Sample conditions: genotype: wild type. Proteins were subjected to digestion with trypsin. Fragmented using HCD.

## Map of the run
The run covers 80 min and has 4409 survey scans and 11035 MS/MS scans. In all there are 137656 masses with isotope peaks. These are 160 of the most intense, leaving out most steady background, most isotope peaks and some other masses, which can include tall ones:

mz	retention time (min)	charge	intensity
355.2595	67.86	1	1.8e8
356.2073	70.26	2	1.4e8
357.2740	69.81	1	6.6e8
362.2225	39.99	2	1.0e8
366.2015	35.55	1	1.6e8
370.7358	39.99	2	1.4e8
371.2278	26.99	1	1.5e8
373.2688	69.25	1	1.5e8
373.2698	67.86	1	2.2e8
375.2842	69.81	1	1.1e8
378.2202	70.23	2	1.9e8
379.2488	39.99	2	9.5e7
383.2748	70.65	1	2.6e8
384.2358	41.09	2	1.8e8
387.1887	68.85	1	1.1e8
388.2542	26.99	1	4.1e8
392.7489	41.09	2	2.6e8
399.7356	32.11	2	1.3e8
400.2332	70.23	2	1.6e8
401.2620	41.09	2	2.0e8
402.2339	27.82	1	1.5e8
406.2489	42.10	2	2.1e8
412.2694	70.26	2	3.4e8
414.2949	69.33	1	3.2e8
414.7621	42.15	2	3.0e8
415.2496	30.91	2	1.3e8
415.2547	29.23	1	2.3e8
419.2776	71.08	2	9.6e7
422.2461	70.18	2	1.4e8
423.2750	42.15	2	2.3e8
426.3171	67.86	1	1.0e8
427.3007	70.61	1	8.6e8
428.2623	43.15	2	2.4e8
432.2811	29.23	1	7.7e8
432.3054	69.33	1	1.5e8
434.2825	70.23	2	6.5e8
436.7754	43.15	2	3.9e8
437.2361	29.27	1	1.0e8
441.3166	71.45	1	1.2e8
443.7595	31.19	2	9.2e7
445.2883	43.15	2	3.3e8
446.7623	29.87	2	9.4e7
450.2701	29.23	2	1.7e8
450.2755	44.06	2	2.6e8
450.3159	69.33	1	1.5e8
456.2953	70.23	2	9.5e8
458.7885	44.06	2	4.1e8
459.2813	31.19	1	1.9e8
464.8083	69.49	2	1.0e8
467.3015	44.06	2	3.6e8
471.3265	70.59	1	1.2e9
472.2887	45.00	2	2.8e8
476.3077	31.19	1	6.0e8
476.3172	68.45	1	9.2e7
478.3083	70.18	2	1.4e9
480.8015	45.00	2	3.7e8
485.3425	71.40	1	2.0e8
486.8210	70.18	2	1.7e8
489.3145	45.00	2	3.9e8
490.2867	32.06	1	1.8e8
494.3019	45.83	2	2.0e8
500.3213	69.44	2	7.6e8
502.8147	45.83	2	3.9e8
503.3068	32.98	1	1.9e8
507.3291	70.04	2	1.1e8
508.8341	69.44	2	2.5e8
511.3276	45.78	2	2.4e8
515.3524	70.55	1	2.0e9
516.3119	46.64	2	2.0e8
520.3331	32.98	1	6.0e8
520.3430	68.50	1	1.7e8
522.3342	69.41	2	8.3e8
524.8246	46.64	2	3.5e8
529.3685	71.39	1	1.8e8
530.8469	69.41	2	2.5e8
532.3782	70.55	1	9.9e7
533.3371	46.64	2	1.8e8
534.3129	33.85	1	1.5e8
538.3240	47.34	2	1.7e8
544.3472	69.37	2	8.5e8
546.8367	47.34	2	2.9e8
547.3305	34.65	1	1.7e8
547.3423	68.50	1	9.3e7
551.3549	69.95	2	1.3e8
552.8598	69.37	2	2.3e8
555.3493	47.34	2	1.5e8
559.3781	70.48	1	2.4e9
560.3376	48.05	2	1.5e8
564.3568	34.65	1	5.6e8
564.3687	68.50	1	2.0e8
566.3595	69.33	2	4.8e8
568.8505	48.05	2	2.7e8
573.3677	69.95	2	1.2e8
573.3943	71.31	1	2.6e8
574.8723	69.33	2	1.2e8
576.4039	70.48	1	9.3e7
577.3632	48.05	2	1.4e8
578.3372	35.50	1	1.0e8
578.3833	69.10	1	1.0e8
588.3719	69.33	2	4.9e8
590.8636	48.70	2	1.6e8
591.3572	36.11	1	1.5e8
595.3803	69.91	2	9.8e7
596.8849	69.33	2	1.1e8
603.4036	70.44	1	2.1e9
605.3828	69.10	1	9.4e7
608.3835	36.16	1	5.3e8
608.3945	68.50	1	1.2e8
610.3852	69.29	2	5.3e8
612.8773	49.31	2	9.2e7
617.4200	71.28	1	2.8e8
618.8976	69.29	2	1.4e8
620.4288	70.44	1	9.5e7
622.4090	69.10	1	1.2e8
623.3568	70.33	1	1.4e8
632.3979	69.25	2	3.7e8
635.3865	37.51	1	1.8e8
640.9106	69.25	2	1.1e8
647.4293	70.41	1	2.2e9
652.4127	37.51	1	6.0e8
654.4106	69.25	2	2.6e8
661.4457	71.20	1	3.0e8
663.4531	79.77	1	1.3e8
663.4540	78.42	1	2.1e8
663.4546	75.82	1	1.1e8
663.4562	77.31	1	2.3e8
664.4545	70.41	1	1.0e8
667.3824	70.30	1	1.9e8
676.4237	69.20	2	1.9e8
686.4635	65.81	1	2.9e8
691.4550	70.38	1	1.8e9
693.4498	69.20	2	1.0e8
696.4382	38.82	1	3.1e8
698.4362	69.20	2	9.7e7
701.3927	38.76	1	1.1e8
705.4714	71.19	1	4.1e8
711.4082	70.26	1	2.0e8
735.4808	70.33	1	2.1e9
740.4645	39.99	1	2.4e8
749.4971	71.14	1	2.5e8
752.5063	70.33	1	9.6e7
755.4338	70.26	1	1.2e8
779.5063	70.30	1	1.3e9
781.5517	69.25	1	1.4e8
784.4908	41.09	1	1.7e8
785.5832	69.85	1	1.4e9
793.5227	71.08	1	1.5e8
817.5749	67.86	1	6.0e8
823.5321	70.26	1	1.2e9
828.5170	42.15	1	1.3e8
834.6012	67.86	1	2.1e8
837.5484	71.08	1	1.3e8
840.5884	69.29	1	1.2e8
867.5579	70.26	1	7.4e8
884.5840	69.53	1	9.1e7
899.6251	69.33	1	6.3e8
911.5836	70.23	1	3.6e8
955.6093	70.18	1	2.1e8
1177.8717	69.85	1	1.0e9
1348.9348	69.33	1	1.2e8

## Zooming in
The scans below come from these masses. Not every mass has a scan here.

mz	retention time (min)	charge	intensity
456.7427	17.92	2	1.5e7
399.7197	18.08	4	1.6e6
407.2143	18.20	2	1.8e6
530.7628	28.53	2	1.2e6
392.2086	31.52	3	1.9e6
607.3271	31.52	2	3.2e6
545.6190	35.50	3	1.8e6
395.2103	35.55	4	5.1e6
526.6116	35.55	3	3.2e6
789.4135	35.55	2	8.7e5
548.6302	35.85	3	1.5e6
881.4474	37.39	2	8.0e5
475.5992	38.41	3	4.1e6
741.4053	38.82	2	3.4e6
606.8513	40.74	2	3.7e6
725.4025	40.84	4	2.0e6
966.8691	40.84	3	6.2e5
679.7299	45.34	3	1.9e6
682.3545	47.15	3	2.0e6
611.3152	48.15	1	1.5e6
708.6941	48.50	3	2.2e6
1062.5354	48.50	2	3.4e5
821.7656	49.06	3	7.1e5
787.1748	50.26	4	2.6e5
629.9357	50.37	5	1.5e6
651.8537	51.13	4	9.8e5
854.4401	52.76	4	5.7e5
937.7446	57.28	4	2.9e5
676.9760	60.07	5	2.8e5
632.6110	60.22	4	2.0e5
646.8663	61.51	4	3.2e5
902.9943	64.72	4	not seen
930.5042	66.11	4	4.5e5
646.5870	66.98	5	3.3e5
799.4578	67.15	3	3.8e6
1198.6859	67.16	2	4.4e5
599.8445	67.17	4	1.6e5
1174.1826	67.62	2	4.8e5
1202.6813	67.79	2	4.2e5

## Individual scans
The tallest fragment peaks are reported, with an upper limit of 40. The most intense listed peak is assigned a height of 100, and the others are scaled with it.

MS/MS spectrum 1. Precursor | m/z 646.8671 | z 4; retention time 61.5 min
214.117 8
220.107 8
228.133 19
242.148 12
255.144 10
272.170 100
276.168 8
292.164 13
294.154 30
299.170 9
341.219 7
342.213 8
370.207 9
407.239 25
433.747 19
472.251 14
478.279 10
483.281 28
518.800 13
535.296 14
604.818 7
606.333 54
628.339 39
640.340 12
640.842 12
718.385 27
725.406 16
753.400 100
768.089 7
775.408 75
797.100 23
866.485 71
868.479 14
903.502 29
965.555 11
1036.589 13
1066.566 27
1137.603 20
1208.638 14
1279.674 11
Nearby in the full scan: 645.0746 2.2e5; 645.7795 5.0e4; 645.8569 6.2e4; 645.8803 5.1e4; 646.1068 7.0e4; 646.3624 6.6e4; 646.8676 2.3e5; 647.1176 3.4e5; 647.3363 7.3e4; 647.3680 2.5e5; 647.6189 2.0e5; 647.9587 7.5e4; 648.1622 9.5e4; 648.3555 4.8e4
Top hit: [Carbamidomethyl]-VHIAGAFIVALGVAAAYKFGVAEPR
Certainty: medium, 65%
Alternatives: VH[Carbamidomethyl]IAGAFIVALGVAAAYKFGVAEPR - very low, 10%
Fragment annotation for the leading candidate: 214.117 (internal AAA), 228.133 (internal GVA), 242.148 (internal IAG), 255.144 (y2-NH3), 272.170 (y2), 276.168 (internal KF), 292.164 (internal YK), 294.154 (b2), 299.170 (internal GVAA), 341.219 (internal VALG), 407.239 (b3), 433.747 (b8^2+), 472.251 (y4), 478.279 (b4), 483.281 (b9^2+), 518.800 (b10^2+), 535.296 (b5), 604.818 (y11^2+), 606.333 (b6), 628.339 (y6), 640.340 (y12^2+), 640.842 (y12^2+ iso1), 718.385 (y14^2+), 725.406 (a7), 753.400 (b7), 775.408 (y7), 866.485 (b8), 903.502 (y8), 965.555 (b9), 1036.589 (b10), 1066.566 (y9), 1137.603 (y10), 1208.638 (y11), 1279.674 (y12)

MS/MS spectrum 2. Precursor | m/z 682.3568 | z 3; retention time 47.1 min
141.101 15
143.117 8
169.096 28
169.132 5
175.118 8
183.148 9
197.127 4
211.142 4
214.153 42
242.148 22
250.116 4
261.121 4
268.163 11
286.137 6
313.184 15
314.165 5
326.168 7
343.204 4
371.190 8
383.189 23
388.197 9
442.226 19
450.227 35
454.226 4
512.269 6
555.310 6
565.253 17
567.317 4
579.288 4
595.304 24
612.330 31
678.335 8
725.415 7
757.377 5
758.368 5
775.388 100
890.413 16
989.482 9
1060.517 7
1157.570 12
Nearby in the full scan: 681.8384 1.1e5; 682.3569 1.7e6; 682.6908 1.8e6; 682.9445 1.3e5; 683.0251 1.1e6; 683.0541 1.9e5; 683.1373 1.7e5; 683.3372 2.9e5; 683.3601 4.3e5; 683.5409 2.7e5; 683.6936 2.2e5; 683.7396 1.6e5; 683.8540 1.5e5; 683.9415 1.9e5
Top hit: [Carbamidomethyl]-AIAELGIYPAVDPLDSTSR
Certainty: medium, 75%
Fragment annotation: 141.101 (internal PA-CO), 169.096 (internal PA), 175.118 (y1), 183.148 (internal PL-CO), 211.142 (internal PL), 214.153 (a2), 242.148 (b2), 261.121 (internal YP), 268.163 (internal PAV), 286.137 (internal AVD), 313.184 (b3), 326.168 (internal DPL), 371.190 (internal AELG), 383.189 (internal PAVD), 388.197 (y7^2+), 442.226 (b4), 450.227 (y4), 555.310 (b5), 565.253 (y5), 579.288 (y11^2+), 612.330 (b6), 678.335 (y6), 725.415 (b7), 757.377 (y7-H2O), 758.368 (y7-NH3), 775.388 (y7), 890.413 (y8), 989.482 (y9), 1060.517 (y10), 1157.570 (y11)

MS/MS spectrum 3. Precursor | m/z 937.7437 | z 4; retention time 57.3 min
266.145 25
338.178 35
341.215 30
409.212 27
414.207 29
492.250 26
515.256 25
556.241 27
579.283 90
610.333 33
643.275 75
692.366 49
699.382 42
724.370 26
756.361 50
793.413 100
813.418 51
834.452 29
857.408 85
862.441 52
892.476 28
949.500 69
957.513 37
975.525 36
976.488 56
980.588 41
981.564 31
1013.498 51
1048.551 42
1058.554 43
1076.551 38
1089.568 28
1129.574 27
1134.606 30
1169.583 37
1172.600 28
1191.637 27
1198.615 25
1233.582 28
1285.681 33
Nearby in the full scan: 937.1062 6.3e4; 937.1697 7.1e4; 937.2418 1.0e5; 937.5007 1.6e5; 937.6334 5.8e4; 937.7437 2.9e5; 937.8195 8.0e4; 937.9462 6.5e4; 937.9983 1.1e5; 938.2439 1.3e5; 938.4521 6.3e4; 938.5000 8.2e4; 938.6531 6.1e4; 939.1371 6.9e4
Top hit: IYHTIAYLTPLPQPNRGLAFFVGYGVTLSM[Oxidation]AYR with an M+2 precursor
Certainty: low, 40%
Alternatives: IYHTIAYLTPLPQPN[Deamidated]RGLAFFVGYGVTLSM[Oxidation]AYR with an M+1 precursor - very low, 35%; IYHTIAYLTPLPQ[Deamidated]PNRGLAFFVGYGVTLSM[Oxidation]AYR with an M+1 precursor - very low, 10%
Fragment annotation for the leading candidate: 338.178 (y2), 409.212 (y3), 414.207 (b3), 492.250 (y4-CH4SO), 515.256 (b4), 556.241 (y4), 579.283 (y5-CH4SO), 610.333 (b5-H2O), 643.275 (y5), 692.366 (b12^2+), 699.382 (b6), 756.361 (y6), 793.413 (y7-CH4SO), 857.408 (y7), 862.441 (b7), 892.476 (y8-CH4SO), 949.500 (y9-CH4SO), 957.513 (b8-H2O), 975.525 (b8), 1013.498 (y9), 1058.554 (b9-H2O), 1076.551 (b9), 1169.583 (y11-CH4SO), 1198.615 (b21-H2O^2+), 1233.582 (y11), 1285.681 (b23^2+)

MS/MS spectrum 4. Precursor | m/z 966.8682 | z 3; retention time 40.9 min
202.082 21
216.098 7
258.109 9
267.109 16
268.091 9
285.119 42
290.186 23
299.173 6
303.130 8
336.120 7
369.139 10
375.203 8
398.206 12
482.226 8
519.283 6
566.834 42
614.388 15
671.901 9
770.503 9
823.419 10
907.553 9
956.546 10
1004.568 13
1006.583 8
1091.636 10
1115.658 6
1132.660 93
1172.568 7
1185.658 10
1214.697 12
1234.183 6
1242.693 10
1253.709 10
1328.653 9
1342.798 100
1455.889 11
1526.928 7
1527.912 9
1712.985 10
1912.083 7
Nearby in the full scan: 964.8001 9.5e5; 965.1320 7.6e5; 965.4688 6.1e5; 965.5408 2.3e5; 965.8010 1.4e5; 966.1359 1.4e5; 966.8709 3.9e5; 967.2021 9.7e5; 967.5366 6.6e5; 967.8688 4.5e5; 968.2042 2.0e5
Top hit: NSTLNTSGLVAQGEALPIPGAHRPGLVTK
Certainty: fairly high, 90%
Fragment annotation: 202.082 (b2), 216.098 (internal NT), 258.109 (internal GEA), 285.119 (b3-H2O), 299.173 (internal VAQ), 303.130 (b3), 398.206 (b4-H2O), 519.283 (internal PGAHR), 566.834 (y11^2+), 614.388 (y6), 671.901 (y13^2+), 907.553 (y8), 956.546 (y19^2+), 1132.660 (y11), 1342.798 (y13), 1455.889 (y14), 1526.928 (y15), 1712.985 (y17), 1912.083 (y19)

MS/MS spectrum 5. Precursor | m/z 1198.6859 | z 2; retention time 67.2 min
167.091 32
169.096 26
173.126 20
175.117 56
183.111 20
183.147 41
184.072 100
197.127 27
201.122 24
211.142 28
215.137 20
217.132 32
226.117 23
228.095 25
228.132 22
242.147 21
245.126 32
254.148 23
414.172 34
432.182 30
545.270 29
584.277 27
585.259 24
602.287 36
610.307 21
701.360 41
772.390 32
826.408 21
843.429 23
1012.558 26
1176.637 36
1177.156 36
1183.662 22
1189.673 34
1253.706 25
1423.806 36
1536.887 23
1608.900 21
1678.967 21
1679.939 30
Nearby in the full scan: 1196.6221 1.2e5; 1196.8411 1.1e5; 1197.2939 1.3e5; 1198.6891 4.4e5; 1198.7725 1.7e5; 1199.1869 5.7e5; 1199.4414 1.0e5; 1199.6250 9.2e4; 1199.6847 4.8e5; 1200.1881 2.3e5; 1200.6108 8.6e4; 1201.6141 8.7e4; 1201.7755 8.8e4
Top hit: [Carbamidomethyl]-STWLGVAALGLAAVALGTVAWRR
Certainty: low, 40%
Fragment annotation: 173.126 (internal TV-CO), 175.117 (y1), 183.111 (internal TV-H2O), 201.122 (internal TV), 228.095 (b2-H2O), 228.132 (internal GVA), 242.147 (internal VAA), 414.172 (b3-H2O), 432.182 (b3), 545.270 (b4), 584.277 (b5-H2O), 602.287 (b5), 701.360 (b6), 772.390 (b7), 843.429 (b8), 1012.558 (y9-NH3), 1189.673 (precursor-H2O^2+), 1253.706 (y12-NH3), 1423.806 (y14-NH3), 1536.887 (y15-NH3), 1608.900 (b17), 1678.967 (y17-NH3)

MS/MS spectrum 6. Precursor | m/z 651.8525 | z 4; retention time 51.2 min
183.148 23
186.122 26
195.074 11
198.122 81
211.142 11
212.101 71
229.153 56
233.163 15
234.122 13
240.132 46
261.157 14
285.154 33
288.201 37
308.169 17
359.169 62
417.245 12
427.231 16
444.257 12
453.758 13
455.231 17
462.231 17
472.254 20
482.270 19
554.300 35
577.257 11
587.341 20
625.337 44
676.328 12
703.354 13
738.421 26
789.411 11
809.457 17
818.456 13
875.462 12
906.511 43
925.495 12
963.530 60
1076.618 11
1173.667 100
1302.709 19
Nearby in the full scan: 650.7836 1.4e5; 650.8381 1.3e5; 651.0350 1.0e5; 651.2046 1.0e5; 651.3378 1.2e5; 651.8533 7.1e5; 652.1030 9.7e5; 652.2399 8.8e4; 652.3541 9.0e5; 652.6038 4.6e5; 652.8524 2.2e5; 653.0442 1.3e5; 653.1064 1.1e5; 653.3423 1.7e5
Top hit: [Carbamidomethyl]-LNPNFLVDFGKEPLGPALAHELR
Certainty: medium, 70%
Fragment annotation: 183.148 (internal PL-CO), 186.122 (internal GK), 211.142 (internal PL), 212.101 (internal NP), 233.163 (internal FL-CO), 261.157 (internal FL), 285.154 (b2), 288.201 (y2), 359.169 (internal PNF), 417.245 (y3), 453.758 (y8^2+), 462.231 (internal FGKE), 472.254 (internal PNFL), 482.270 (y9^2+), 554.300 (y4), 587.341 (y11^2+), 625.337 (y5), 738.421 (y6), 809.457 (y7), 875.462 (y16^2+), 906.511 (y8), 963.530 (y9), 1076.618 (y10), 1173.667 (y11), 1302.709 (y12)

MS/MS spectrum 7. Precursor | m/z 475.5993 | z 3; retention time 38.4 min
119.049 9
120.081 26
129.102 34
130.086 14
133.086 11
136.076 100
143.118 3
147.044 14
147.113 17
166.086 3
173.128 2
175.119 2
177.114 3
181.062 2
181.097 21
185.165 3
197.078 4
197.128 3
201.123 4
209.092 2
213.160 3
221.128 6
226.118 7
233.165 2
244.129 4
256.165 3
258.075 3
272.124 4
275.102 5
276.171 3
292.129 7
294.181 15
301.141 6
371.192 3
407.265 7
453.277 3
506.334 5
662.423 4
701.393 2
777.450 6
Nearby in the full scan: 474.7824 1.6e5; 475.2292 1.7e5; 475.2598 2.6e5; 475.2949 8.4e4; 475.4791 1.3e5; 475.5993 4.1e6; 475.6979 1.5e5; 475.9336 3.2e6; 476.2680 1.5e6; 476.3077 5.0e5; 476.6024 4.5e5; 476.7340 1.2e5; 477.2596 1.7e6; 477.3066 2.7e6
Top hit: YQLDKDGVVLFK
Certainty: high, 99%
Fragment annotation: 120.081 (imm. F), 129.102 (y1-H2O), 130.086 (y1-NH3), 136.076 (imm. Y), 147.113 (y1), 185.165 (internal VL-CO), 213.160 (internal VL), 244.129 (internal DK), 256.165 (internal GVV), 272.124 (internal DGV), 275.102 (b2-NH3), 276.171 (y2-H2O), 292.129 (b2), 294.181 (y2), 371.192 (internal DGVV), 407.265 (y3), 453.277 (y8^2+), 506.334 (y4), 662.423 (y6), 777.450 (y7)

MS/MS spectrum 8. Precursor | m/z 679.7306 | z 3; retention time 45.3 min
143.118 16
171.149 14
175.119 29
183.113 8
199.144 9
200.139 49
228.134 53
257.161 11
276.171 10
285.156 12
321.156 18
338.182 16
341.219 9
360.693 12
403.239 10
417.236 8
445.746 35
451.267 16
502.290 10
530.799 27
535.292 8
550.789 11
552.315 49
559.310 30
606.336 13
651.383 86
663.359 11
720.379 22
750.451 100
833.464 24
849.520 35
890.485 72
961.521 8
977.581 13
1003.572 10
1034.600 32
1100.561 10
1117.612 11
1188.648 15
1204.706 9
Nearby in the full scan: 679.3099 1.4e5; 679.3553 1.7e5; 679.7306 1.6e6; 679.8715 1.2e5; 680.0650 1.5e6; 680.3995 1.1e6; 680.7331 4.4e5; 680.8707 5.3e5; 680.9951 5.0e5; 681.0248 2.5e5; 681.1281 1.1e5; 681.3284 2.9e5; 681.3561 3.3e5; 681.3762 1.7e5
Top hit: [Carbamidomethyl]-VALQHNLGLGGAVVVTLYR
Certainty: medium, 70%
Fragment annotation: 171.149 (internal VV-CO), 175.119 (y1), 199.144 (internal VV), 200.139 (a2), 228.134 (b2), 285.156 (internal NLG), 321.156 (y2-NH3), 338.182 (y2), 341.219 (b3), 360.693 (b6^2+), 417.236 (b7^2+), 445.746 (b8^2+), 451.267 (y3), 502.290 (b9^2+), 530.799 (b10^2+), 535.292 (y4-NH3), 552.315 (y4), 559.310 (b11^2+), 606.336 (b5), 651.383 (y5), 720.379 (b6), 750.451 (y6), 833.464 (b7), 849.520 (y7), 890.485 (b8), 977.581 (y9), 1003.572 (b9), 1034.600 (y10), 1117.612 (b11), 1188.648 (b12), 1204.706 (y12)

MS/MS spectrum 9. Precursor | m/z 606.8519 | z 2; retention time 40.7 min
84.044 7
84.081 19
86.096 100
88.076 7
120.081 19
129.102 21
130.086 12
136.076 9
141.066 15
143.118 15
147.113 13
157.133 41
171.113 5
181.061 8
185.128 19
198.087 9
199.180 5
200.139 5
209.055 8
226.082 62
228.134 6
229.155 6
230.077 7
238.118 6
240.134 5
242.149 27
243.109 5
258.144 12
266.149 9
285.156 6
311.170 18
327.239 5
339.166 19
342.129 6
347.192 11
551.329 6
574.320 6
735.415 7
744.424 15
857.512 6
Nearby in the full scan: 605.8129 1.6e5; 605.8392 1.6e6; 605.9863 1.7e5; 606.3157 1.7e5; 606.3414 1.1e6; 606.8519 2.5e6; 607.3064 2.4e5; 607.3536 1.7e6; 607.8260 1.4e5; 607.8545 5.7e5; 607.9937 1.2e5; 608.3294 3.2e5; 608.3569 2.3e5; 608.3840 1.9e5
Top hit: [Carbamidomethyl]-QGLLGINIAEK
Certainty: low, 55%
Fragment annotation: 84.044 (imm. E-H2O), 84.081 (imm. K-NH3), 86.096 (imm. L/I), 129.102 (y1-H2O), 130.086 (y1-NH3), 143.118 (internal GL-CO), 147.113 (y1), 157.133 (internal IA-CO), 171.113 (internal GL), 185.128 (internal IA), 200.139 (internal IN-CO), 226.082 (b2-NH3), 228.134 (internal IN), 243.109 (b2), 258.144 (y2-H2O), 285.156 (internal GIN), 339.166 (b3-NH3), 347.192 (y3), 574.320 (y5), 735.415 (b7-H2O), 744.424 (y7), 857.512 (y8)

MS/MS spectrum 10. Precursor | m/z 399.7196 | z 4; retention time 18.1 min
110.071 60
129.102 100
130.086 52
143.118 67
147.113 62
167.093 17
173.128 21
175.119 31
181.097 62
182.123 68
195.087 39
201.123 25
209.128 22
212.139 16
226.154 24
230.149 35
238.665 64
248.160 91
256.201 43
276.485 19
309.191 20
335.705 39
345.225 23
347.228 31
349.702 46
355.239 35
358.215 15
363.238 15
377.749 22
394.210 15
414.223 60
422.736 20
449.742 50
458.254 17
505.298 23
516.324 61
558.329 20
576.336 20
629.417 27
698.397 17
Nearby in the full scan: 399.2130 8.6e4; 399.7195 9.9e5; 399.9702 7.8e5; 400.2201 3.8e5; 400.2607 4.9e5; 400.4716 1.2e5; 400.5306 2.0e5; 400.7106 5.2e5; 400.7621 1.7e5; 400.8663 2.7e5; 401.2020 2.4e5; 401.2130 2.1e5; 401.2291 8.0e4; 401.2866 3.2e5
Top hit: [Carbamidomethyl]-KPMVLGHEAAGTVTK
Certainty: very low, 35%
Fragment annotation: 110.071 (imm. H), 129.102 (y1-H2O), 130.086 (y1-NH3), 147.113 (y1), 230.149 (y2-H2O), 248.160 (y2), 347.228 (y3), 505.298 (y5), 558.329 (y6-H2O), 576.336 (y6)

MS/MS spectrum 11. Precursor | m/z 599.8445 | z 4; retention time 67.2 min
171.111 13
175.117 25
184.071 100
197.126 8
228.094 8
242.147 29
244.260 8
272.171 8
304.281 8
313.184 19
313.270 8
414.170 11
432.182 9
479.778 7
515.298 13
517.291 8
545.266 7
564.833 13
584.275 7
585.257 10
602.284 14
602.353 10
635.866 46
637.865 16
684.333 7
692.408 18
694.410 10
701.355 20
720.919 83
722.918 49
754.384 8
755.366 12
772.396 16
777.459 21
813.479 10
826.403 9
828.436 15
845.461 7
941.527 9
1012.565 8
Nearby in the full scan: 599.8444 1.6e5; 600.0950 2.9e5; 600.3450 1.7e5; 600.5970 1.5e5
Top hit: [Carbamidomethyl]-STWLGVAALGLAAVALGTVAWRR
Certainty: medium, 70%
Fragment annotation: 171.111 (internal LG), 175.117 (y1), 228.094 (b2-H2O), 242.147 (internal VAA), 313.184 (internal AALG), 414.170 (b3-H2O), 432.182 (b3), 479.778 (y8^2+), 515.298 (y9^2+), 517.291 (y3), 545.266 (b4), 564.833 (y10^2+), 584.275 (b5-H2O), 602.284 (b5), 635.866 (y12^2+), 692.408 (y13^2+), 701.355 (b6), 720.919 (y14^2+), 754.384 (b7-H2O), 772.396 (b7), 777.459 (y15^2+), 828.436 (y7-NH3), 845.461 (y7), 941.527 (y8-NH3), 1012.565 (y9-NH3)

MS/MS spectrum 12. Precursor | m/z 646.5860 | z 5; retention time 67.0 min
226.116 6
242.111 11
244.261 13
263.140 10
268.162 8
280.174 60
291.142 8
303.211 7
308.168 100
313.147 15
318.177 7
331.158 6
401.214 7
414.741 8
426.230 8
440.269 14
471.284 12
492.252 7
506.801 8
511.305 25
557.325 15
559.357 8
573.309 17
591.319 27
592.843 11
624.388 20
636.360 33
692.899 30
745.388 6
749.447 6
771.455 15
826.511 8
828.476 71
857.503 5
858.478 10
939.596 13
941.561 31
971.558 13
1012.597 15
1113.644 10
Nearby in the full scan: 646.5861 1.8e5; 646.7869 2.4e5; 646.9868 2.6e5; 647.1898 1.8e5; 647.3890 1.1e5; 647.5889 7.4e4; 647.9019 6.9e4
Top hit: [Carbamidomethyl]-HLPSVPGLLKLFGLTTILSATALGFLAHKR
Certainty: medium, 75%
Fragment annotation: 268.162 (internal PGL), 280.174 (a2), 303.211 (y2), 308.168 (b2), 318.177 (internal LFG), 331.158 (internal SATA), 414.741 (y7^2+), 440.269 (y3), 471.284 (y8^2+), 492.252 (b4), 506.801 (y9^2+), 511.305 (y4), 557.325 (y10^2+), 573.309 (b5-H2O), 591.319 (b5), 592.843 (y11^2+), 624.388 (y5), 636.360 (y12^2+), 692.899 (y13^2+), 745.388 (b7), 749.447 (y14^2+), 771.455 (y6), 828.476 (y7), 857.503 (b16-H2O^2+), 858.478 (b8), 941.561 (y8), 971.558 (b9), 1012.597 (y9), 1113.644 (y10)

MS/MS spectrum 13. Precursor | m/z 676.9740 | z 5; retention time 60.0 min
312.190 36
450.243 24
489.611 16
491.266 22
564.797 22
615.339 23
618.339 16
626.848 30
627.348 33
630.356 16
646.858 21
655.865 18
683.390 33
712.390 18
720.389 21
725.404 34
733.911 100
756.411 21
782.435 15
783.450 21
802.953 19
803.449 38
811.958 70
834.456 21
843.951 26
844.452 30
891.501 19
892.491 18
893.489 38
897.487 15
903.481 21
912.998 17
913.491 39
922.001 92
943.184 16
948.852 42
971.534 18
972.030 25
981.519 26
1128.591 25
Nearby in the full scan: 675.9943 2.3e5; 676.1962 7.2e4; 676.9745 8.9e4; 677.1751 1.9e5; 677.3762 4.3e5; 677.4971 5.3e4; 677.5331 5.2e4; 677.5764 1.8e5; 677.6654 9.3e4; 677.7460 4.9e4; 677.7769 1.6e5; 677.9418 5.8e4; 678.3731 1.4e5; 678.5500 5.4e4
Top hit: no confident match

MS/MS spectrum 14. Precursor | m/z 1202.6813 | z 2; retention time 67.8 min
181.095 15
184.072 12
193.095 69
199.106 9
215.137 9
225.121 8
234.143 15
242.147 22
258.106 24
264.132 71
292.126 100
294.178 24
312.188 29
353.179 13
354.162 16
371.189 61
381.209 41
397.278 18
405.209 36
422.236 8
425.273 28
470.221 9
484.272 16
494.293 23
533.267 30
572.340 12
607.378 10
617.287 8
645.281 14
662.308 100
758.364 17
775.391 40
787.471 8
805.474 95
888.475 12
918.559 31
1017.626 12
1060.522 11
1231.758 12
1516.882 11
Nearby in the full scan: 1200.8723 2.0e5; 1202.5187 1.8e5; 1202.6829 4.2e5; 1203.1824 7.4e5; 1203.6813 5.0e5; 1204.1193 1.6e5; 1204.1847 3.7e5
Top hit: [Carbamidomethyl]-YALQELLGDITLVIPTLIFSK
Certainty: medium, 75%
Fragment annotation: 181.095 (internal PT-H2O), 193.095 (a1), 199.106 (internal PT), 215.137 (internal IT), 234.143 (y2), 242.147 (internal LQ), 258.106 (internal QE), 264.132 (a2), 292.126 (b2), 294.178 (internal IPT-H2O), 312.188 (internal IPT), 353.179 (internal LQE-H2O), 371.189 (internal LQE), 381.209 (y3), 405.209 (b3), 425.273 (internal IPTL), 484.272 (internal LQEL), 494.293 (y4), 533.267 (b4), 572.340 (internal PTLIF), 607.378 (y5), 645.281 (b5-NH3), 662.308 (b5), 758.364 (b6-NH3), 775.391 (b6), 787.471 (y7-H2O), 805.474 (y7), 888.475 (b7), 918.559 (y8), 1017.626 (y9), 1060.522 (b9), 1231.758 (y11), 1516.882 (y14)

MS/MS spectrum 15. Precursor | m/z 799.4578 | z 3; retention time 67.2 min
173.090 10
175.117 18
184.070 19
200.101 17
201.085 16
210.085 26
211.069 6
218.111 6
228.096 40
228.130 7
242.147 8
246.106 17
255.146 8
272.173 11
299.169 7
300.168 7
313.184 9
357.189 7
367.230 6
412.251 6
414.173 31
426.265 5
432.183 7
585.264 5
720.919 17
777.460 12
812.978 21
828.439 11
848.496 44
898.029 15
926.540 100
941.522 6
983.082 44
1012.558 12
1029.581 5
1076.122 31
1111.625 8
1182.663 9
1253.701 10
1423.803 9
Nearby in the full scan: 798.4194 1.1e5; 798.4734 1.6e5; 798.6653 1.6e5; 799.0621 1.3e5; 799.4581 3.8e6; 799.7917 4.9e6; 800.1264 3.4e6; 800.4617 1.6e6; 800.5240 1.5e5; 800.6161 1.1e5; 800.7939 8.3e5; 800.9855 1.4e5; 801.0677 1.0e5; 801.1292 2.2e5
Top hit: [Carbamidomethyl]-STWLGVAALGLAAVALGTVAWRR
Certainty: low, 40%
Fragment annotation: 175.117 (y1), 218.111 (a2), 228.096 (b2-H2O), 228.130 (internal GVA), 242.147 (internal VAA), 246.106 (b2), 272.173 (internal WL-CO), 299.169 (internal GVAA), 300.168 (internal WL), 313.184 (internal AALG), 357.189 (internal WLG), 414.173 (b3-H2O), 432.183 (b3), 720.919 (y14^2+), 777.460 (y15^2+), 812.978 (y16^2+), 828.439 (y7-NH3), 848.496 (y17^2+), 898.029 (y18^2+), 926.540 (y19^2+), 941.522 (y8-NH3), 983.082 (y20^2+), 1012.558 (y9-NH3), 1029.581 (y9), 1076.122 (y21^2+), 1111.625 (b22^2+), 1182.663 (y11-NH3), 1253.701 (y12-NH3), 1423.803 (y14-NH3)

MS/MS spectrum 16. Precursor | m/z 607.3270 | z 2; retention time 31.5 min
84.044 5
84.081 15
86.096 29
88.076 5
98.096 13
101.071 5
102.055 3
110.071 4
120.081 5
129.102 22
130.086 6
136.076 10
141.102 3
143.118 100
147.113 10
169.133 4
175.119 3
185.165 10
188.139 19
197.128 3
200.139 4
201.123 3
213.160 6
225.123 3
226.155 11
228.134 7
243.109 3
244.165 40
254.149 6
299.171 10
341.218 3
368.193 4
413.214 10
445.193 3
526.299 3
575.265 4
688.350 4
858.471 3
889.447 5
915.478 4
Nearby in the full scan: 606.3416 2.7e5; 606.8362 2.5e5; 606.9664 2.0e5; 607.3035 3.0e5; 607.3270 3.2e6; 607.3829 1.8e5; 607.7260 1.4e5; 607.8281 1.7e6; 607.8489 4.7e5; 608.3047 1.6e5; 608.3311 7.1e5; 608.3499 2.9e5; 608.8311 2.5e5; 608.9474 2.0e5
Top hit: [Carbamidomethyl]-IQNILSEDPK
Certainty: medium, 75%
Fragment annotation: 84.044 (imm. E-H2O), 84.081 (imm. K-NH3), 86.096 (imm. L/I), 101.071 (imm. Q), 102.055 (imm. E), 129.102 (y1-H2O), 130.086 (y1-NH3), 143.118 (a1), 147.113 (y1), 200.139 (internal NI-CO), 201.123 (internal LS), 226.155 (y2-H2O), 228.134 (internal NI), 243.109 (internal QN), 244.165 (y2), 299.171 (b2), 341.218 (internal NIL), 413.214 (b3), 445.193 (internal LSED), 526.299 (b4), 575.265 (y5), 688.350 (y6), 915.478 (y8)

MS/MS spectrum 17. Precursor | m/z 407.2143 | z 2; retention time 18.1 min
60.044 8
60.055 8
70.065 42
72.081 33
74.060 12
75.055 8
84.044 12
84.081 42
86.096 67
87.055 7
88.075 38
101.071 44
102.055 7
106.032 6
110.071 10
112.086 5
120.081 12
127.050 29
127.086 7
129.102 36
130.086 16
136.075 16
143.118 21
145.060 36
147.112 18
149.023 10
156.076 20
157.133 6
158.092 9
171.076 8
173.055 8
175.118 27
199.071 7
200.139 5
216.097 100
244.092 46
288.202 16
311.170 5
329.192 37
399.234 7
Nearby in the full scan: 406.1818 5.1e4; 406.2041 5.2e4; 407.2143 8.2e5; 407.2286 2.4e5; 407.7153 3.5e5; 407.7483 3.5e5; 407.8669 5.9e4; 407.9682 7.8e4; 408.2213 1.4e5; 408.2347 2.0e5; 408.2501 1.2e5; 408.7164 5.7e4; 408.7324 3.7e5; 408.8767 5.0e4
Top hit: [Carbamidomethyl]-DALQPGR
Certainty: medium, 65%
Fragment annotation: 70.065 (imm. P), 84.044 (imm. Q-NH3), 86.096 (imm. L/I), 101.071 (imm. Q), 112.086 (imm. R-NH3), 145.060 (a1), 158.092 (y1-NH3), 173.055 (b1), 175.118 (y1), 216.097 (a2), 244.092 (b2), 329.192 (y3)

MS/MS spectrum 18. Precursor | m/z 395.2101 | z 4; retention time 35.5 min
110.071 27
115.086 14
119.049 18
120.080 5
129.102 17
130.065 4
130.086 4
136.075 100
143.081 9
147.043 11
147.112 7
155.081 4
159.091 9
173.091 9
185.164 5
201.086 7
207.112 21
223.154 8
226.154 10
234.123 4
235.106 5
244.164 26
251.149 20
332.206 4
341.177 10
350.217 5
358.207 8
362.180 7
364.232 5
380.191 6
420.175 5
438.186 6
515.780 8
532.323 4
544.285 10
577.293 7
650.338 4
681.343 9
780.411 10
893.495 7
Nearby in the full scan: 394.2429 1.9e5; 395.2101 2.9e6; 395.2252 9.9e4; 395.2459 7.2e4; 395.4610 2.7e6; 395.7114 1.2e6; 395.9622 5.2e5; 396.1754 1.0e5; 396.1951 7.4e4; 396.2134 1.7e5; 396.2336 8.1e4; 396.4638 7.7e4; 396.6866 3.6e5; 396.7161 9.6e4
Top hit: YAAELHLVHWNPK
Certainty: high, 99%
Fragment annotation: 110.071 (imm. H), 115.086 (internal AA-CO), 129.102 (y1-H2O), 130.086 (y1-NH3), 136.075 (imm. Y), 143.081 (internal AA), 147.112 (y1), 159.091 (imm. W), 173.091 (internal AE-CO), 201.086 (internal AE), 207.112 (a2), 223.154 (internal LH-CO), 226.154 (y2-H2O), 235.106 (b2), 244.164 (y2), 251.149 (internal LH), 341.177 (y5^2+), 350.217 (internal HLV), 358.207 (y3), 362.180 (internal ELH-H2O), 364.232 (internal LHL), 380.191 (internal ELH), 438.186 (internal HWN), 515.780 (y8^2+), 544.285 (y4), 681.343 (y5), 780.411 (y6), 893.495 (y7)

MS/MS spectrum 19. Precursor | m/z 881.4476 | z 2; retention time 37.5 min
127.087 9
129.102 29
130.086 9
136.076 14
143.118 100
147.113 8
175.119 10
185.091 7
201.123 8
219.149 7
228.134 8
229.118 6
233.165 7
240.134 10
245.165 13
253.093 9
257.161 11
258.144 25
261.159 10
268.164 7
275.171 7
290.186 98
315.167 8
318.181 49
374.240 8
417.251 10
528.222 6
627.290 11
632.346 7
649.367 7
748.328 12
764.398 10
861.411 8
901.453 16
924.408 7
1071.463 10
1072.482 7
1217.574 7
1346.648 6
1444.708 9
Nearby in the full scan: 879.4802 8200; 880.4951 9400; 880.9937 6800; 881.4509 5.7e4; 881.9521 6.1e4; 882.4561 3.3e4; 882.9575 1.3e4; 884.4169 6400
Top hit: [Carbamidomethyl]-LFVEDSIHDQFVQK
Certainty: medium, 70%
Fragment annotation: 129.102 (y1-H2O), 130.086 (y1-NH3), 143.118 (a1), 147.113 (y1), 201.123 (internal SI), 228.134 (internal VQ), 229.118 (internal VE), 253.093 (internal HD), 257.161 (y2-H2O), 258.144 (y2-NH3), 275.171 (y2), 290.186 (a2), 318.181 (b2), 374.240 (y3), 417.251 (b3), 528.222 (internal HDQF), 632.346 (y5-NH3), 649.367 (y5), 764.398 (y6), 901.453 (y7), 1444.708 (y12)

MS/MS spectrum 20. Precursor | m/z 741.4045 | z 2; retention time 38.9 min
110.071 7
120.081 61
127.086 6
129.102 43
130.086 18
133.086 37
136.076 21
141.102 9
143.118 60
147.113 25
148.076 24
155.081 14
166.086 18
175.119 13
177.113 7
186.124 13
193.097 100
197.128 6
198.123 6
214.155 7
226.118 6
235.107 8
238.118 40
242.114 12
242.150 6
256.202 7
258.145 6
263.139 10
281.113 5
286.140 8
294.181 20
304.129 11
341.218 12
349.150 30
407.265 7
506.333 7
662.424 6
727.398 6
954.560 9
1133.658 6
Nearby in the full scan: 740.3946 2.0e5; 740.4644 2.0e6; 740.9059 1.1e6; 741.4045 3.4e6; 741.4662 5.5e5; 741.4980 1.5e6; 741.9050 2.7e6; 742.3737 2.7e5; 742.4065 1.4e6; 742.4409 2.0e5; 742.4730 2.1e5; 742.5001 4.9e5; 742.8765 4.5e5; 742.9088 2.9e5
Relative to scan 7, this peptide measures about 57.02 Da heavier. Shared peaks include scan 7's y1, y2, y3, y4 and y6. Shifted by that mass: scan 7's b2 to 349.150.
Top hit: [Carbamidomethyl]-YQLDKDGVVLFK
Certainty: medium, 75%
Fragment annotation: 120.081 (imm. F), 129.102 (y1-H2O), 130.086 (y1-NH3), 136.076 (imm. Y), 147.113 (y1), 193.097 (a1), 214.155 (internal QL-CO), 242.150 (internal QL), 294.181 (y2), 349.150 (b2), 407.265 (y3), 506.333 (y4), 662.424 (y6), 1133.658 (y10)

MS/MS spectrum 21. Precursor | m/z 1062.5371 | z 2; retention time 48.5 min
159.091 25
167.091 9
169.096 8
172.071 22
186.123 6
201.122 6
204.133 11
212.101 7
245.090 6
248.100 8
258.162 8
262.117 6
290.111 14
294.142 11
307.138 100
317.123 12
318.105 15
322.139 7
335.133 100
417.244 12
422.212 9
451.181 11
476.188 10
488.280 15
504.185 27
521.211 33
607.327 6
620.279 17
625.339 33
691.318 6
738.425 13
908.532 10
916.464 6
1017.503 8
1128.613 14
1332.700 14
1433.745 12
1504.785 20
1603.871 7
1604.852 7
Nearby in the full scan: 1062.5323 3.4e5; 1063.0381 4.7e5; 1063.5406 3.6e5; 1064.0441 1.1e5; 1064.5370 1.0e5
Top hit: [Carbamidomethyl]-NYWVATGFGYGIIHAGGVGK
Certainty: fairly high, 85%
Fragment annotation: 159.091 (imm. W), 172.071 (b1), 186.123 (y2-H2O), 204.133 (y2), 262.117 (internal GFG), 307.138 (a2), 317.123 (b2-H2O), 318.105 (b2-NH3), 335.133 (b2), 417.244 (y5), 488.280 (y6), 504.185 (b3-NH3), 521.211 (b3), 620.279 (b4), 625.339 (y7), 691.318 (b5), 738.425 (y8), 908.532 (y10), 1128.613 (y12), 1332.700 (y14), 1433.745 (y15), 1504.785 (y16), 1603.871 (y17)

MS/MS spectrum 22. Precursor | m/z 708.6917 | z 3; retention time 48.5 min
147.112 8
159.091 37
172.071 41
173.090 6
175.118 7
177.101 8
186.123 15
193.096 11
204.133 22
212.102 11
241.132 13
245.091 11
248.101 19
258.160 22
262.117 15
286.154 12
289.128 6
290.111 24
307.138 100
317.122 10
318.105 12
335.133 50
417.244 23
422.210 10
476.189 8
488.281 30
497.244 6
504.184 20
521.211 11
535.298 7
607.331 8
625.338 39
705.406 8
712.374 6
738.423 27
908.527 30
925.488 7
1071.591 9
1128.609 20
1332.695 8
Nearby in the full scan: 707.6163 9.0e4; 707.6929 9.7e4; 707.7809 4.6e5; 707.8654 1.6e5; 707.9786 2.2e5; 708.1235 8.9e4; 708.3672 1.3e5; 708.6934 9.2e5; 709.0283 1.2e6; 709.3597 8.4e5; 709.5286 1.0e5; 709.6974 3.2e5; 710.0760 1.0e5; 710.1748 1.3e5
The same neutral mass as scan 21, at another charge and at about the same time. Recurring here: scan 21's y2, y5, y6, y7, y8, y10, y12 and y14.
Top hit: [Carbamidomethyl]-NYWVATGFGYGIIHAGGVGK
Certainty: fairly high, 85%
Fragment annotation: 147.112 (y1), 159.091 (imm. W), 172.071 (b1), 173.090 (internal AT), 186.123 (y2-H2O), 204.133 (y2), 258.160 (internal WV-CO), 262.117 (internal GFG), 286.154 (internal WV), 307.138 (a2), 317.122 (b2-H2O), 318.105 (b2-NH3), 335.133 (b2), 417.244 (y5), 488.281 (y6), 504.184 (b3-NH3), 521.211 (b3), 625.338 (y7), 738.423 (y8), 908.527 (y10), 1071.591 (y11), 1128.609 (y12), 1332.695 (y14)

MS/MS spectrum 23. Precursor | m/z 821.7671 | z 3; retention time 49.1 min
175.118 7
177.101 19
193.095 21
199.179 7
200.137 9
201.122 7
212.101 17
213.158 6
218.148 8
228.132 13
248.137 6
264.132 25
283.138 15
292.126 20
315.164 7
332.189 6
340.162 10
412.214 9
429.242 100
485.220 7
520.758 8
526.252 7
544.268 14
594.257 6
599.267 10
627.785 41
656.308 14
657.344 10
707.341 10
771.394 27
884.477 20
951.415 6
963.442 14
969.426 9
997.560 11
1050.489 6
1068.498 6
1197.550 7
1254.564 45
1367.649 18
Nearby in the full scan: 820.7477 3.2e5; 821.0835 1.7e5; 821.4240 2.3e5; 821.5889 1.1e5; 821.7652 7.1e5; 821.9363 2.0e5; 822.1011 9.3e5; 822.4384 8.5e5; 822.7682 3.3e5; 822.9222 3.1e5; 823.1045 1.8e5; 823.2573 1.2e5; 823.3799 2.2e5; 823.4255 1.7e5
Top hit: [Carbamidomethyl]-YALNHPDTVEGLVLINIDPNAK
Certainty: medium, 75%
Fragment annotation: 193.095 (a1), 200.137 (y2-H2O), 201.122 (y2-NH3), 212.101 (internal PN), 213.158 (internal LV), 218.148 (y2), 228.132 (internal LN), 264.132 (a2), 283.138 (internal PNA), 292.126 (b2), 315.164 (y3-NH3), 332.189 (y3), 412.214 (y4-NH3), 429.242 (y4), 485.220 (b8^2+), 526.252 (y5-H2O), 544.268 (y5), 627.785 (b11^2+), 656.308 (b5), 657.344 (y6), 771.394 (y7), 884.477 (y8), 951.415 (b8-H2O), 969.426 (b8), 997.560 (y9), 1050.489 (b9-H2O), 1068.498 (b9), 1197.550 (b10), 1254.564 (b11), 1367.649 (b12)

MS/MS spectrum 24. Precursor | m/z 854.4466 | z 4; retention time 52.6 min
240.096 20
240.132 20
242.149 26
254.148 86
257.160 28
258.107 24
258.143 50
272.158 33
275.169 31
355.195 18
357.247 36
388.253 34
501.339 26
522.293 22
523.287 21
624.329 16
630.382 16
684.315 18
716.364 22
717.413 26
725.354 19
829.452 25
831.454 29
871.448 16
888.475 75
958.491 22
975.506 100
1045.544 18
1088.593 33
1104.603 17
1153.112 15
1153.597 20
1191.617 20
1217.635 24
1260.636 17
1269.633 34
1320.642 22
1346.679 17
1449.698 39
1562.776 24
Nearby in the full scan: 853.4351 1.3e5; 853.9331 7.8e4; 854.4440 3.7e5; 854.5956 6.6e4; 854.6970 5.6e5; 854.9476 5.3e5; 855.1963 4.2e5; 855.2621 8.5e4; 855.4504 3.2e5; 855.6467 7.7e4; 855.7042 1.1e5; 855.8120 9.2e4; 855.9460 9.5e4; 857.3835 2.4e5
Top hit: [Carbamidomethyl]-LTGLTSSIPDMILGHLFSQEELSGNSELIQK
Certainty: very low, 25%
Alternatives: LTGLTSSIPDMILGH[Carbamidomethyl]LFSQEELSGNSELIQK - very low, 10%
Fragment annotation for the leading candidate: 240.096 (internal QE-H2O), 242.149 (internal IQ), 254.148 (b2-H2O), 257.160 (y2-H2O), 258.107 (internal QE), 258.143 (y2-NH3), 272.158 (b2), 275.169 (y2), 388.253 (y3), 501.339 (y4), 630.382 (y5), 717.413 (y6), 831.454 (y7), 871.448 (y8-NH3), 888.475 (y8), 958.491 (y9-NH3), 975.506 (y9), 1088.593 (y10), 1217.635 (y11), 1346.679 (y12)

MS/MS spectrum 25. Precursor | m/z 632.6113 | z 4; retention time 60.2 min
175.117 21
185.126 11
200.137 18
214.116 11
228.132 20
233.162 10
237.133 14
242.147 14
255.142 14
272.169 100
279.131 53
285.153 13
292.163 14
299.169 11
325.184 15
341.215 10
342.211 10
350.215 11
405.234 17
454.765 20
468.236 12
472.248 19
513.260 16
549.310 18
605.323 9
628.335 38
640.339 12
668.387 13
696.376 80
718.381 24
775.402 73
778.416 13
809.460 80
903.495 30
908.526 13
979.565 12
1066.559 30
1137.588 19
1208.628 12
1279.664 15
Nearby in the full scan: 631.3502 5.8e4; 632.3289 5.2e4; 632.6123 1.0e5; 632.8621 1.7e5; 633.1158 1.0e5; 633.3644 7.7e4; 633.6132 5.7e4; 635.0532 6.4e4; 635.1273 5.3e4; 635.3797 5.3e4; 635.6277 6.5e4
Top hit: VHIAGAFIVALGVAAAYKFGVAEPR
Certainty: high, 99%
Fragment annotation: 175.117 (y1), 185.126 (internal IA), 214.116 (internal AAA), 228.132 (internal GVA), 237.133 (b2), 242.147 (internal IAG), 255.142 (y2-NH3), 272.169 (y2), 292.163 (internal YK), 299.169 (internal GVAA), 341.215 (internal VALG), 350.215 (b3), 405.234 (b8^2+), 454.765 (b9^2+), 472.248 (y4), 549.310 (b6), 628.335 (y6), 640.339 (y12^2+), 696.376 (b7), 718.381 (y14^2+), 775.402 (y7), 809.460 (b8), 903.495 (y8), 908.526 (b9), 979.565 (b10), 1066.559 (y9), 1137.588 (y10), 1208.628 (y11), 1279.664 (y12)

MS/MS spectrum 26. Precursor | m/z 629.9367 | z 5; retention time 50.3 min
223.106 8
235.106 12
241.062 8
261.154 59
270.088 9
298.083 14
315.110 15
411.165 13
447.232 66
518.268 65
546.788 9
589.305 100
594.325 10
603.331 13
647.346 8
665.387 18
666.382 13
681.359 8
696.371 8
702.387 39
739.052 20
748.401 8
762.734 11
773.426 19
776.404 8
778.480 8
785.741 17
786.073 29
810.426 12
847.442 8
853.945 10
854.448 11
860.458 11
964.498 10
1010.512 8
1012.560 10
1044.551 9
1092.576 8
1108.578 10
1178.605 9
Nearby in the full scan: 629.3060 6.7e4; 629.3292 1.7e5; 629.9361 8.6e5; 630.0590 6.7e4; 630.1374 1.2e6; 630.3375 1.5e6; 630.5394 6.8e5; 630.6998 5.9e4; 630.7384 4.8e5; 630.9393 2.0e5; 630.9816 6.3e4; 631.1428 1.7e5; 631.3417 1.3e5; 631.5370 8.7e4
Top hit: [Carbamidomethyl]-C[Carbamidomethyl]PLPRPWKLSFSYGRALQASALAAWGGK
Certainty: medium, 70%
Fragment annotation: 235.106 (internal SF), 261.154 (y3), 315.110 (b2), 447.232 (y4), 518.268 (y5), 546.788 (b8^2+), 589.305 (y6), 594.325 (b9-H2O^2+), 603.331 (b9^2+), 665.387 (internal PRPWK), 696.371 (b17^3+), 702.387 (y7), 739.052 (b18^3+), 762.734 (b19^3+), 773.426 (y8), 810.426 (y16^2+), 853.945 (y17^2+), 854.448 (y17^2+ iso1), 860.458 (y9), 1092.576 (b8), 1178.605 (b20-NH3^2+)

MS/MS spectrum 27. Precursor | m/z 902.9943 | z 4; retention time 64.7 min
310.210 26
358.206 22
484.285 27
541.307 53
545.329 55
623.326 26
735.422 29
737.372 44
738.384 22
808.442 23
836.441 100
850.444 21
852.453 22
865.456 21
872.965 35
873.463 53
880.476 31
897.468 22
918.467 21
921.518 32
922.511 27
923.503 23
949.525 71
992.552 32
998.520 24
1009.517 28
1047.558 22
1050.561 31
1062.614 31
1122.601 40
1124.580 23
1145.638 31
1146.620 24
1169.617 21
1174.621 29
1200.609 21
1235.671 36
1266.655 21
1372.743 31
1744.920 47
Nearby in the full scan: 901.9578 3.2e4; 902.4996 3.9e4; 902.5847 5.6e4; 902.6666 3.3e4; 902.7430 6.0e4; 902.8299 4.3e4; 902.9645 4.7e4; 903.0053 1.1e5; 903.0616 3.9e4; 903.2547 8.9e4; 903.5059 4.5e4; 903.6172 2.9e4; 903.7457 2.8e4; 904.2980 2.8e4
Top hit: VHLGC[Carbamidomethyl]LGVILTVTLQC[Carbamidomethyl]VPQFHLLETSFPSTLK with an M+1 precursor
Certainty: fairly high, 85%
Fragment annotation: 545.329 (y5), 623.326 (internal PQFHL), 737.372 (b7), 808.442 (a8), 836.441 (b8), 872.965 (y15^2+), 873.463 (y15^2+ iso1), 880.476 (y8), 923.503 (b17-H2O^2+), 949.525 (b9), 1009.517 (y9), 1062.614 (b10), 1122.601 (y10), 1145.638 (b11-H2O), 1235.671 (y11), 1372.743 (y12), 1744.920 (y15)

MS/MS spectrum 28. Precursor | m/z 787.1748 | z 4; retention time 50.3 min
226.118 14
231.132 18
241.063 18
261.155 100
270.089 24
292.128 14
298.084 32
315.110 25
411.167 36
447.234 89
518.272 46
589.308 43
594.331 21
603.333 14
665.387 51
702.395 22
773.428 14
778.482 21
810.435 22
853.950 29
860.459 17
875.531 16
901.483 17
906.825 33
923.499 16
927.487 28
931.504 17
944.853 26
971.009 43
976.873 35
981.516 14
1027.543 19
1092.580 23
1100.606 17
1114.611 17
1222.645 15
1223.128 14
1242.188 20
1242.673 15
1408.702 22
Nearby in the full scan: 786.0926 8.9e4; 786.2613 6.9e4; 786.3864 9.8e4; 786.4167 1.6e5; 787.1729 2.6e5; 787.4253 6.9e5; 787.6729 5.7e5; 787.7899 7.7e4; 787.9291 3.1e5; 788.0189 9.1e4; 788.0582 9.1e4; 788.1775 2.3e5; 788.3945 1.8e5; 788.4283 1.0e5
Top hit: [Carbamidomethyl]-C[Carbamidomethyl]PLPRPWKLSFSYGRALQASALAAWGGK
Certainty: medium, 80%
Fragment annotation: 261.155 (y3), 315.110 (b2), 447.234 (y4), 518.272 (y5), 589.308 (y6), 594.331 (b9-H2O^2+), 603.333 (b9^2+), 665.387 (internal PRPWK), 702.395 (y7), 773.428 (y8), 810.435 (y16^2+), 853.950 (y17^2+), 860.459 (y9), 906.825 (y25^3+), 927.487 (y18^2+), 931.504 (y10), 971.009 (y19^2+), 976.873 (y27^3+), 981.516 (b26^3+), 1027.543 (y20^2+), 1092.580 (b8), 1222.645 (b21^2+)

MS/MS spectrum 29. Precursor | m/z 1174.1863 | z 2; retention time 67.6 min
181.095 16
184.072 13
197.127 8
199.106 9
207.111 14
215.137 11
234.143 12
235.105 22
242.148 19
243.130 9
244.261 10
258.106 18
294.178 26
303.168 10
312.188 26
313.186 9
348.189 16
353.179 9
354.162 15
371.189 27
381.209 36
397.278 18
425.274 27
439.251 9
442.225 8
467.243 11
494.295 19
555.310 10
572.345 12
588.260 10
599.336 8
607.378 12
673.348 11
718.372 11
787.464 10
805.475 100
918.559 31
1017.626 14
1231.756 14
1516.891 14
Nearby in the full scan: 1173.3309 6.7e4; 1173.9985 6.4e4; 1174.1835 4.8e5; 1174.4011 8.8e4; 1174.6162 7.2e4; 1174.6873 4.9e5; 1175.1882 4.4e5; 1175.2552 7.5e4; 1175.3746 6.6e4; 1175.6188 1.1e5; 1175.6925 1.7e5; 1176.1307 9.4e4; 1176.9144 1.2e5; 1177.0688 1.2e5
Top hit: YALQELLGDITLVIPTLIFSK
Certainty: high, 99%
Fragment annotation: 181.095 (internal PT-H2O), 197.127 (internal IT-H2O), 199.106 (internal PT), 207.111 (a2), 215.137 (internal IT), 234.143 (y2), 235.105 (b2), 242.148 (internal LQ), 243.130 (internal EL), 258.106 (internal QE), 294.178 (internal IPT-H2O), 312.188 (internal IPT), 313.186 (internal ALQ), 348.189 (b3), 353.179 (internal LQE-H2O), 371.189 (internal LQE), 381.209 (y3), 425.274 (internal IPTL), 442.225 (internal ALQE), 494.295 (y4), 588.260 (b5-NH3), 607.378 (y5), 718.372 (b6), 787.464 (y7-H2O), 805.475 (y7), 918.559 (y8), 1017.626 (y9), 1231.756 (y11), 1516.891 (y14)

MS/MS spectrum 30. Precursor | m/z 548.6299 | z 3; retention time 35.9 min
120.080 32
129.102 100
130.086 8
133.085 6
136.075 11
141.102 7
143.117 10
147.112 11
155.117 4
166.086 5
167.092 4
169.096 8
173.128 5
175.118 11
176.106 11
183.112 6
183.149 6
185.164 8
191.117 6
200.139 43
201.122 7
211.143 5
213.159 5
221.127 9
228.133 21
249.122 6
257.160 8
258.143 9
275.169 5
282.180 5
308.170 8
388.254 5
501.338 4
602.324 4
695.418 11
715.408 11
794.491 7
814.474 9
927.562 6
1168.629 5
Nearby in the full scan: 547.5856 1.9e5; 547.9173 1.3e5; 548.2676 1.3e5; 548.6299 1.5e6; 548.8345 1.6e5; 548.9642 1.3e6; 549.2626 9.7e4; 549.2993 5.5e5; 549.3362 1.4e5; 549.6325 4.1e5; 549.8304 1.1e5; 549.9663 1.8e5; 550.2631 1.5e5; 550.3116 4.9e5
Top hit: [Carbamidomethyl]-VAFTGSTEVGHLIQK
Certainty: medium, 70%
Fragment annotation: 120.080 (imm. F), 129.102 (a1), 130.086 (y1-NH3), 147.112 (y1), 200.139 (a2), 221.127 (internal FT-CO), 228.133 (b2), 249.122 (internal FT), 257.160 (y2-H2O), 258.143 (y2-NH3), 275.169 (y2), 308.170 (internal GHL), 388.254 (y3), 501.338 (y4), 695.418 (y6), 794.491 (y7), 1168.629 (y11)

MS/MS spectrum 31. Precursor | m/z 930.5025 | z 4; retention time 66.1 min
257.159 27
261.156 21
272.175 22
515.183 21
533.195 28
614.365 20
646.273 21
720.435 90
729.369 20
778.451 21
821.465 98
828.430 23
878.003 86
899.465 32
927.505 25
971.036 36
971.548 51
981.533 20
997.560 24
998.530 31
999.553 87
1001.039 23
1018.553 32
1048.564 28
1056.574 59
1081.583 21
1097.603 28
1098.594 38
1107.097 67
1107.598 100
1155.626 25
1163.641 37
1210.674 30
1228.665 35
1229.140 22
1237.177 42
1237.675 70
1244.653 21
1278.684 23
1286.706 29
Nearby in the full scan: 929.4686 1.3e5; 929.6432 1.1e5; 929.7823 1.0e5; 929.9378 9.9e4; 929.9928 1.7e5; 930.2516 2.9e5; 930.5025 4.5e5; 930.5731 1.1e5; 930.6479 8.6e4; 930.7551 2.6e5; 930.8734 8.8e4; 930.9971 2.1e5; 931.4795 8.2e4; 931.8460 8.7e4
Top hit: SGSDWILNGSKVFITNGWLSDLVIVVAVTNREAR with an M+2 precursor
Certainty: low, 50%
Alternatives: SGSDWILN[Deamidated]GSKVFITNGWLSDLVIVVAVTNREAR with an M+1 precursor - low, 40%
Fragment annotation for the leading candidate: 261.156 (internal FI), 515.183 (b5-H2O), 533.195 (b5), 614.365 (y11^2+), 646.273 (b6), 720.435 (y13^2+), 821.465 (y15^2+), 828.430 (y7-NH3), 878.003 (y16^2+), 899.465 (y8-NH3), 971.036 (y17^2+), 998.530 (y9-NH3), 999.553 (y18^2+), 1056.574 (y19^2+), 1097.603 (y10-NH3), 1098.594 (y20-NH3^2+), 1107.097 (y20^2+), 1107.598 (y20^2+ iso1), 1163.641 (y21^2+), 1210.674 (y11-NH3), 1228.665 (y22-NH3^2+), 1237.177 (y22^2+), 1237.675 (y22^2+ iso1), 1286.706 (y23^2+)

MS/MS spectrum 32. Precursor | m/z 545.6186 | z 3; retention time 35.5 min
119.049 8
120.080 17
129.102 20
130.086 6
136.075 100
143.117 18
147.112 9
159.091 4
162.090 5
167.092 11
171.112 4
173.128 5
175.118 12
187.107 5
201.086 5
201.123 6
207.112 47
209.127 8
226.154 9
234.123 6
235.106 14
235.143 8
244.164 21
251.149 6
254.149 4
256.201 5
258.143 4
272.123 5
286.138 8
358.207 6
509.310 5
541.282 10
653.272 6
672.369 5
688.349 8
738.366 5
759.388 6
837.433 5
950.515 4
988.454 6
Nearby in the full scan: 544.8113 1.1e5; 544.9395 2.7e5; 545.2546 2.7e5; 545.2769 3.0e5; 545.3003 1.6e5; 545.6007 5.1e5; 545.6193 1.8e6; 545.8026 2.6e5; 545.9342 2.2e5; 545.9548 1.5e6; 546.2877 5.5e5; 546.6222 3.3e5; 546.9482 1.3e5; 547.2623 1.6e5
Top hit: unknown

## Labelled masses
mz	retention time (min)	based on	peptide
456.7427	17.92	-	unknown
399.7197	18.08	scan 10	[Carbamidomethyl]-KPMVLGHEAAGTVTK (only a guess)
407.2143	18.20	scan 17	[Carbamidomethyl]-DALQPGR (uncertain)
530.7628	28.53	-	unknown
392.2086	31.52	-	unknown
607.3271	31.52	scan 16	[Carbamidomethyl]-IQNILSEDPK (uncertain)
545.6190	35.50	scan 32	unknown
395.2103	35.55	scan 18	YAAELHLVHWNPK
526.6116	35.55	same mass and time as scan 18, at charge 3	YAAELHLVHWNPK
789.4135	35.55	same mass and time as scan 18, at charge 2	YAAELHLVHWNPK
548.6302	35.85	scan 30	[Carbamidomethyl]-VAFTGSTEVGHLIQK (uncertain)
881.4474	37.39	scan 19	[Carbamidomethyl]-LFVEDSIHDQFVQK (uncertain)
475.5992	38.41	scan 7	YQLDKDGVVLFK
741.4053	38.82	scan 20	[Carbamidomethyl]-YQLDKDGVVLFK (uncertain)
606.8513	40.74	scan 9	[Carbamidomethyl]-QGLLGINIAEK (uncertain)
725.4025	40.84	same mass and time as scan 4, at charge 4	NSTLNTSGLVAQGEALPIPGAHRPGLVTK
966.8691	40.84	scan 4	NSTLNTSGLVAQGEALPIPGAHRPGLVTK
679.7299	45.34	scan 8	[Carbamidomethyl]-VALQHNLGLGGAVVVTLYR (uncertain)
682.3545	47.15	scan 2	[Carbamidomethyl]-AIAELGIYPAVDPLDSTSR (uncertain)
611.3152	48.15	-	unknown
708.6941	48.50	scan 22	[Carbamidomethyl]-NYWVATGFGYGIIHAGGVGK
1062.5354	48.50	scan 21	[Carbamidomethyl]-NYWVATGFGYGIIHAGGVGK
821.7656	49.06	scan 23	[Carbamidomethyl]-YALNHPDTVEGLVLINIDPNAK (uncertain)
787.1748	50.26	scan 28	[Carbamidomethyl]-C[Carbamidomethyl]PLPRPWKLSFSYGRALQASALAAWGGK (uncertain)
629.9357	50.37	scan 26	[Carbamidomethyl]-C[Carbamidomethyl]PLPRPWKLSFSYGRALQASALAAWGGK (uncertain)
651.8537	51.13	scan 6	[Carbamidomethyl]-LNPNFLVDFGKEPLGPALAHELR (uncertain)
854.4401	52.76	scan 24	[Carbamidomethyl]-LTGLTSSIPDMILGHLFSQEELSGNSELIQK (only a guess)
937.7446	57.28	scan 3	IYHTIAYLTPLPQPNRGLAFFVGYGVTLSM[Oxidation]AYR with an M+2 precursor (uncertain)
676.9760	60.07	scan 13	unknown
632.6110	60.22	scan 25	VHIAGAFIVALGVAAAYKFGVAEPR
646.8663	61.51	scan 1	[Carbamidomethyl]-VHIAGAFIVALGVAAAYKFGVAEPR (uncertain)
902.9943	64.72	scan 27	VHLGC[Carbamidomethyl]LGVILTVTLQC[Carbamidomethyl]VPQFHLLETSFPSTLK with an M+1 precursor
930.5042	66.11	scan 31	SGSDWILNGSKVFITNGWLSDLVIVVAVTNREAR with an M+2 precursor (uncertain)
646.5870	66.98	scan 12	[Carbamidomethyl]-HLPSVPGLLKLFGLTTILSATALGFLAHKR (uncertain)
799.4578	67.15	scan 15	[Carbamidomethyl]-STWLGVAALGLAAVALGTVAWRR (only a guess)
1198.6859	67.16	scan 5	[Carbamidomethyl]-STWLGVAALGLAAVALGTVAWRR (only a guess)
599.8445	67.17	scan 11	[Carbamidomethyl]-STWLGVAALGLAAVALGTVAWRR (uncertain)
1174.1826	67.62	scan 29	YALQELLGDITLVIPTLIFSK
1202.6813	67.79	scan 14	[Carbamidomethyl]-YALQELLGDITLVIPTLIFSK (uncertain)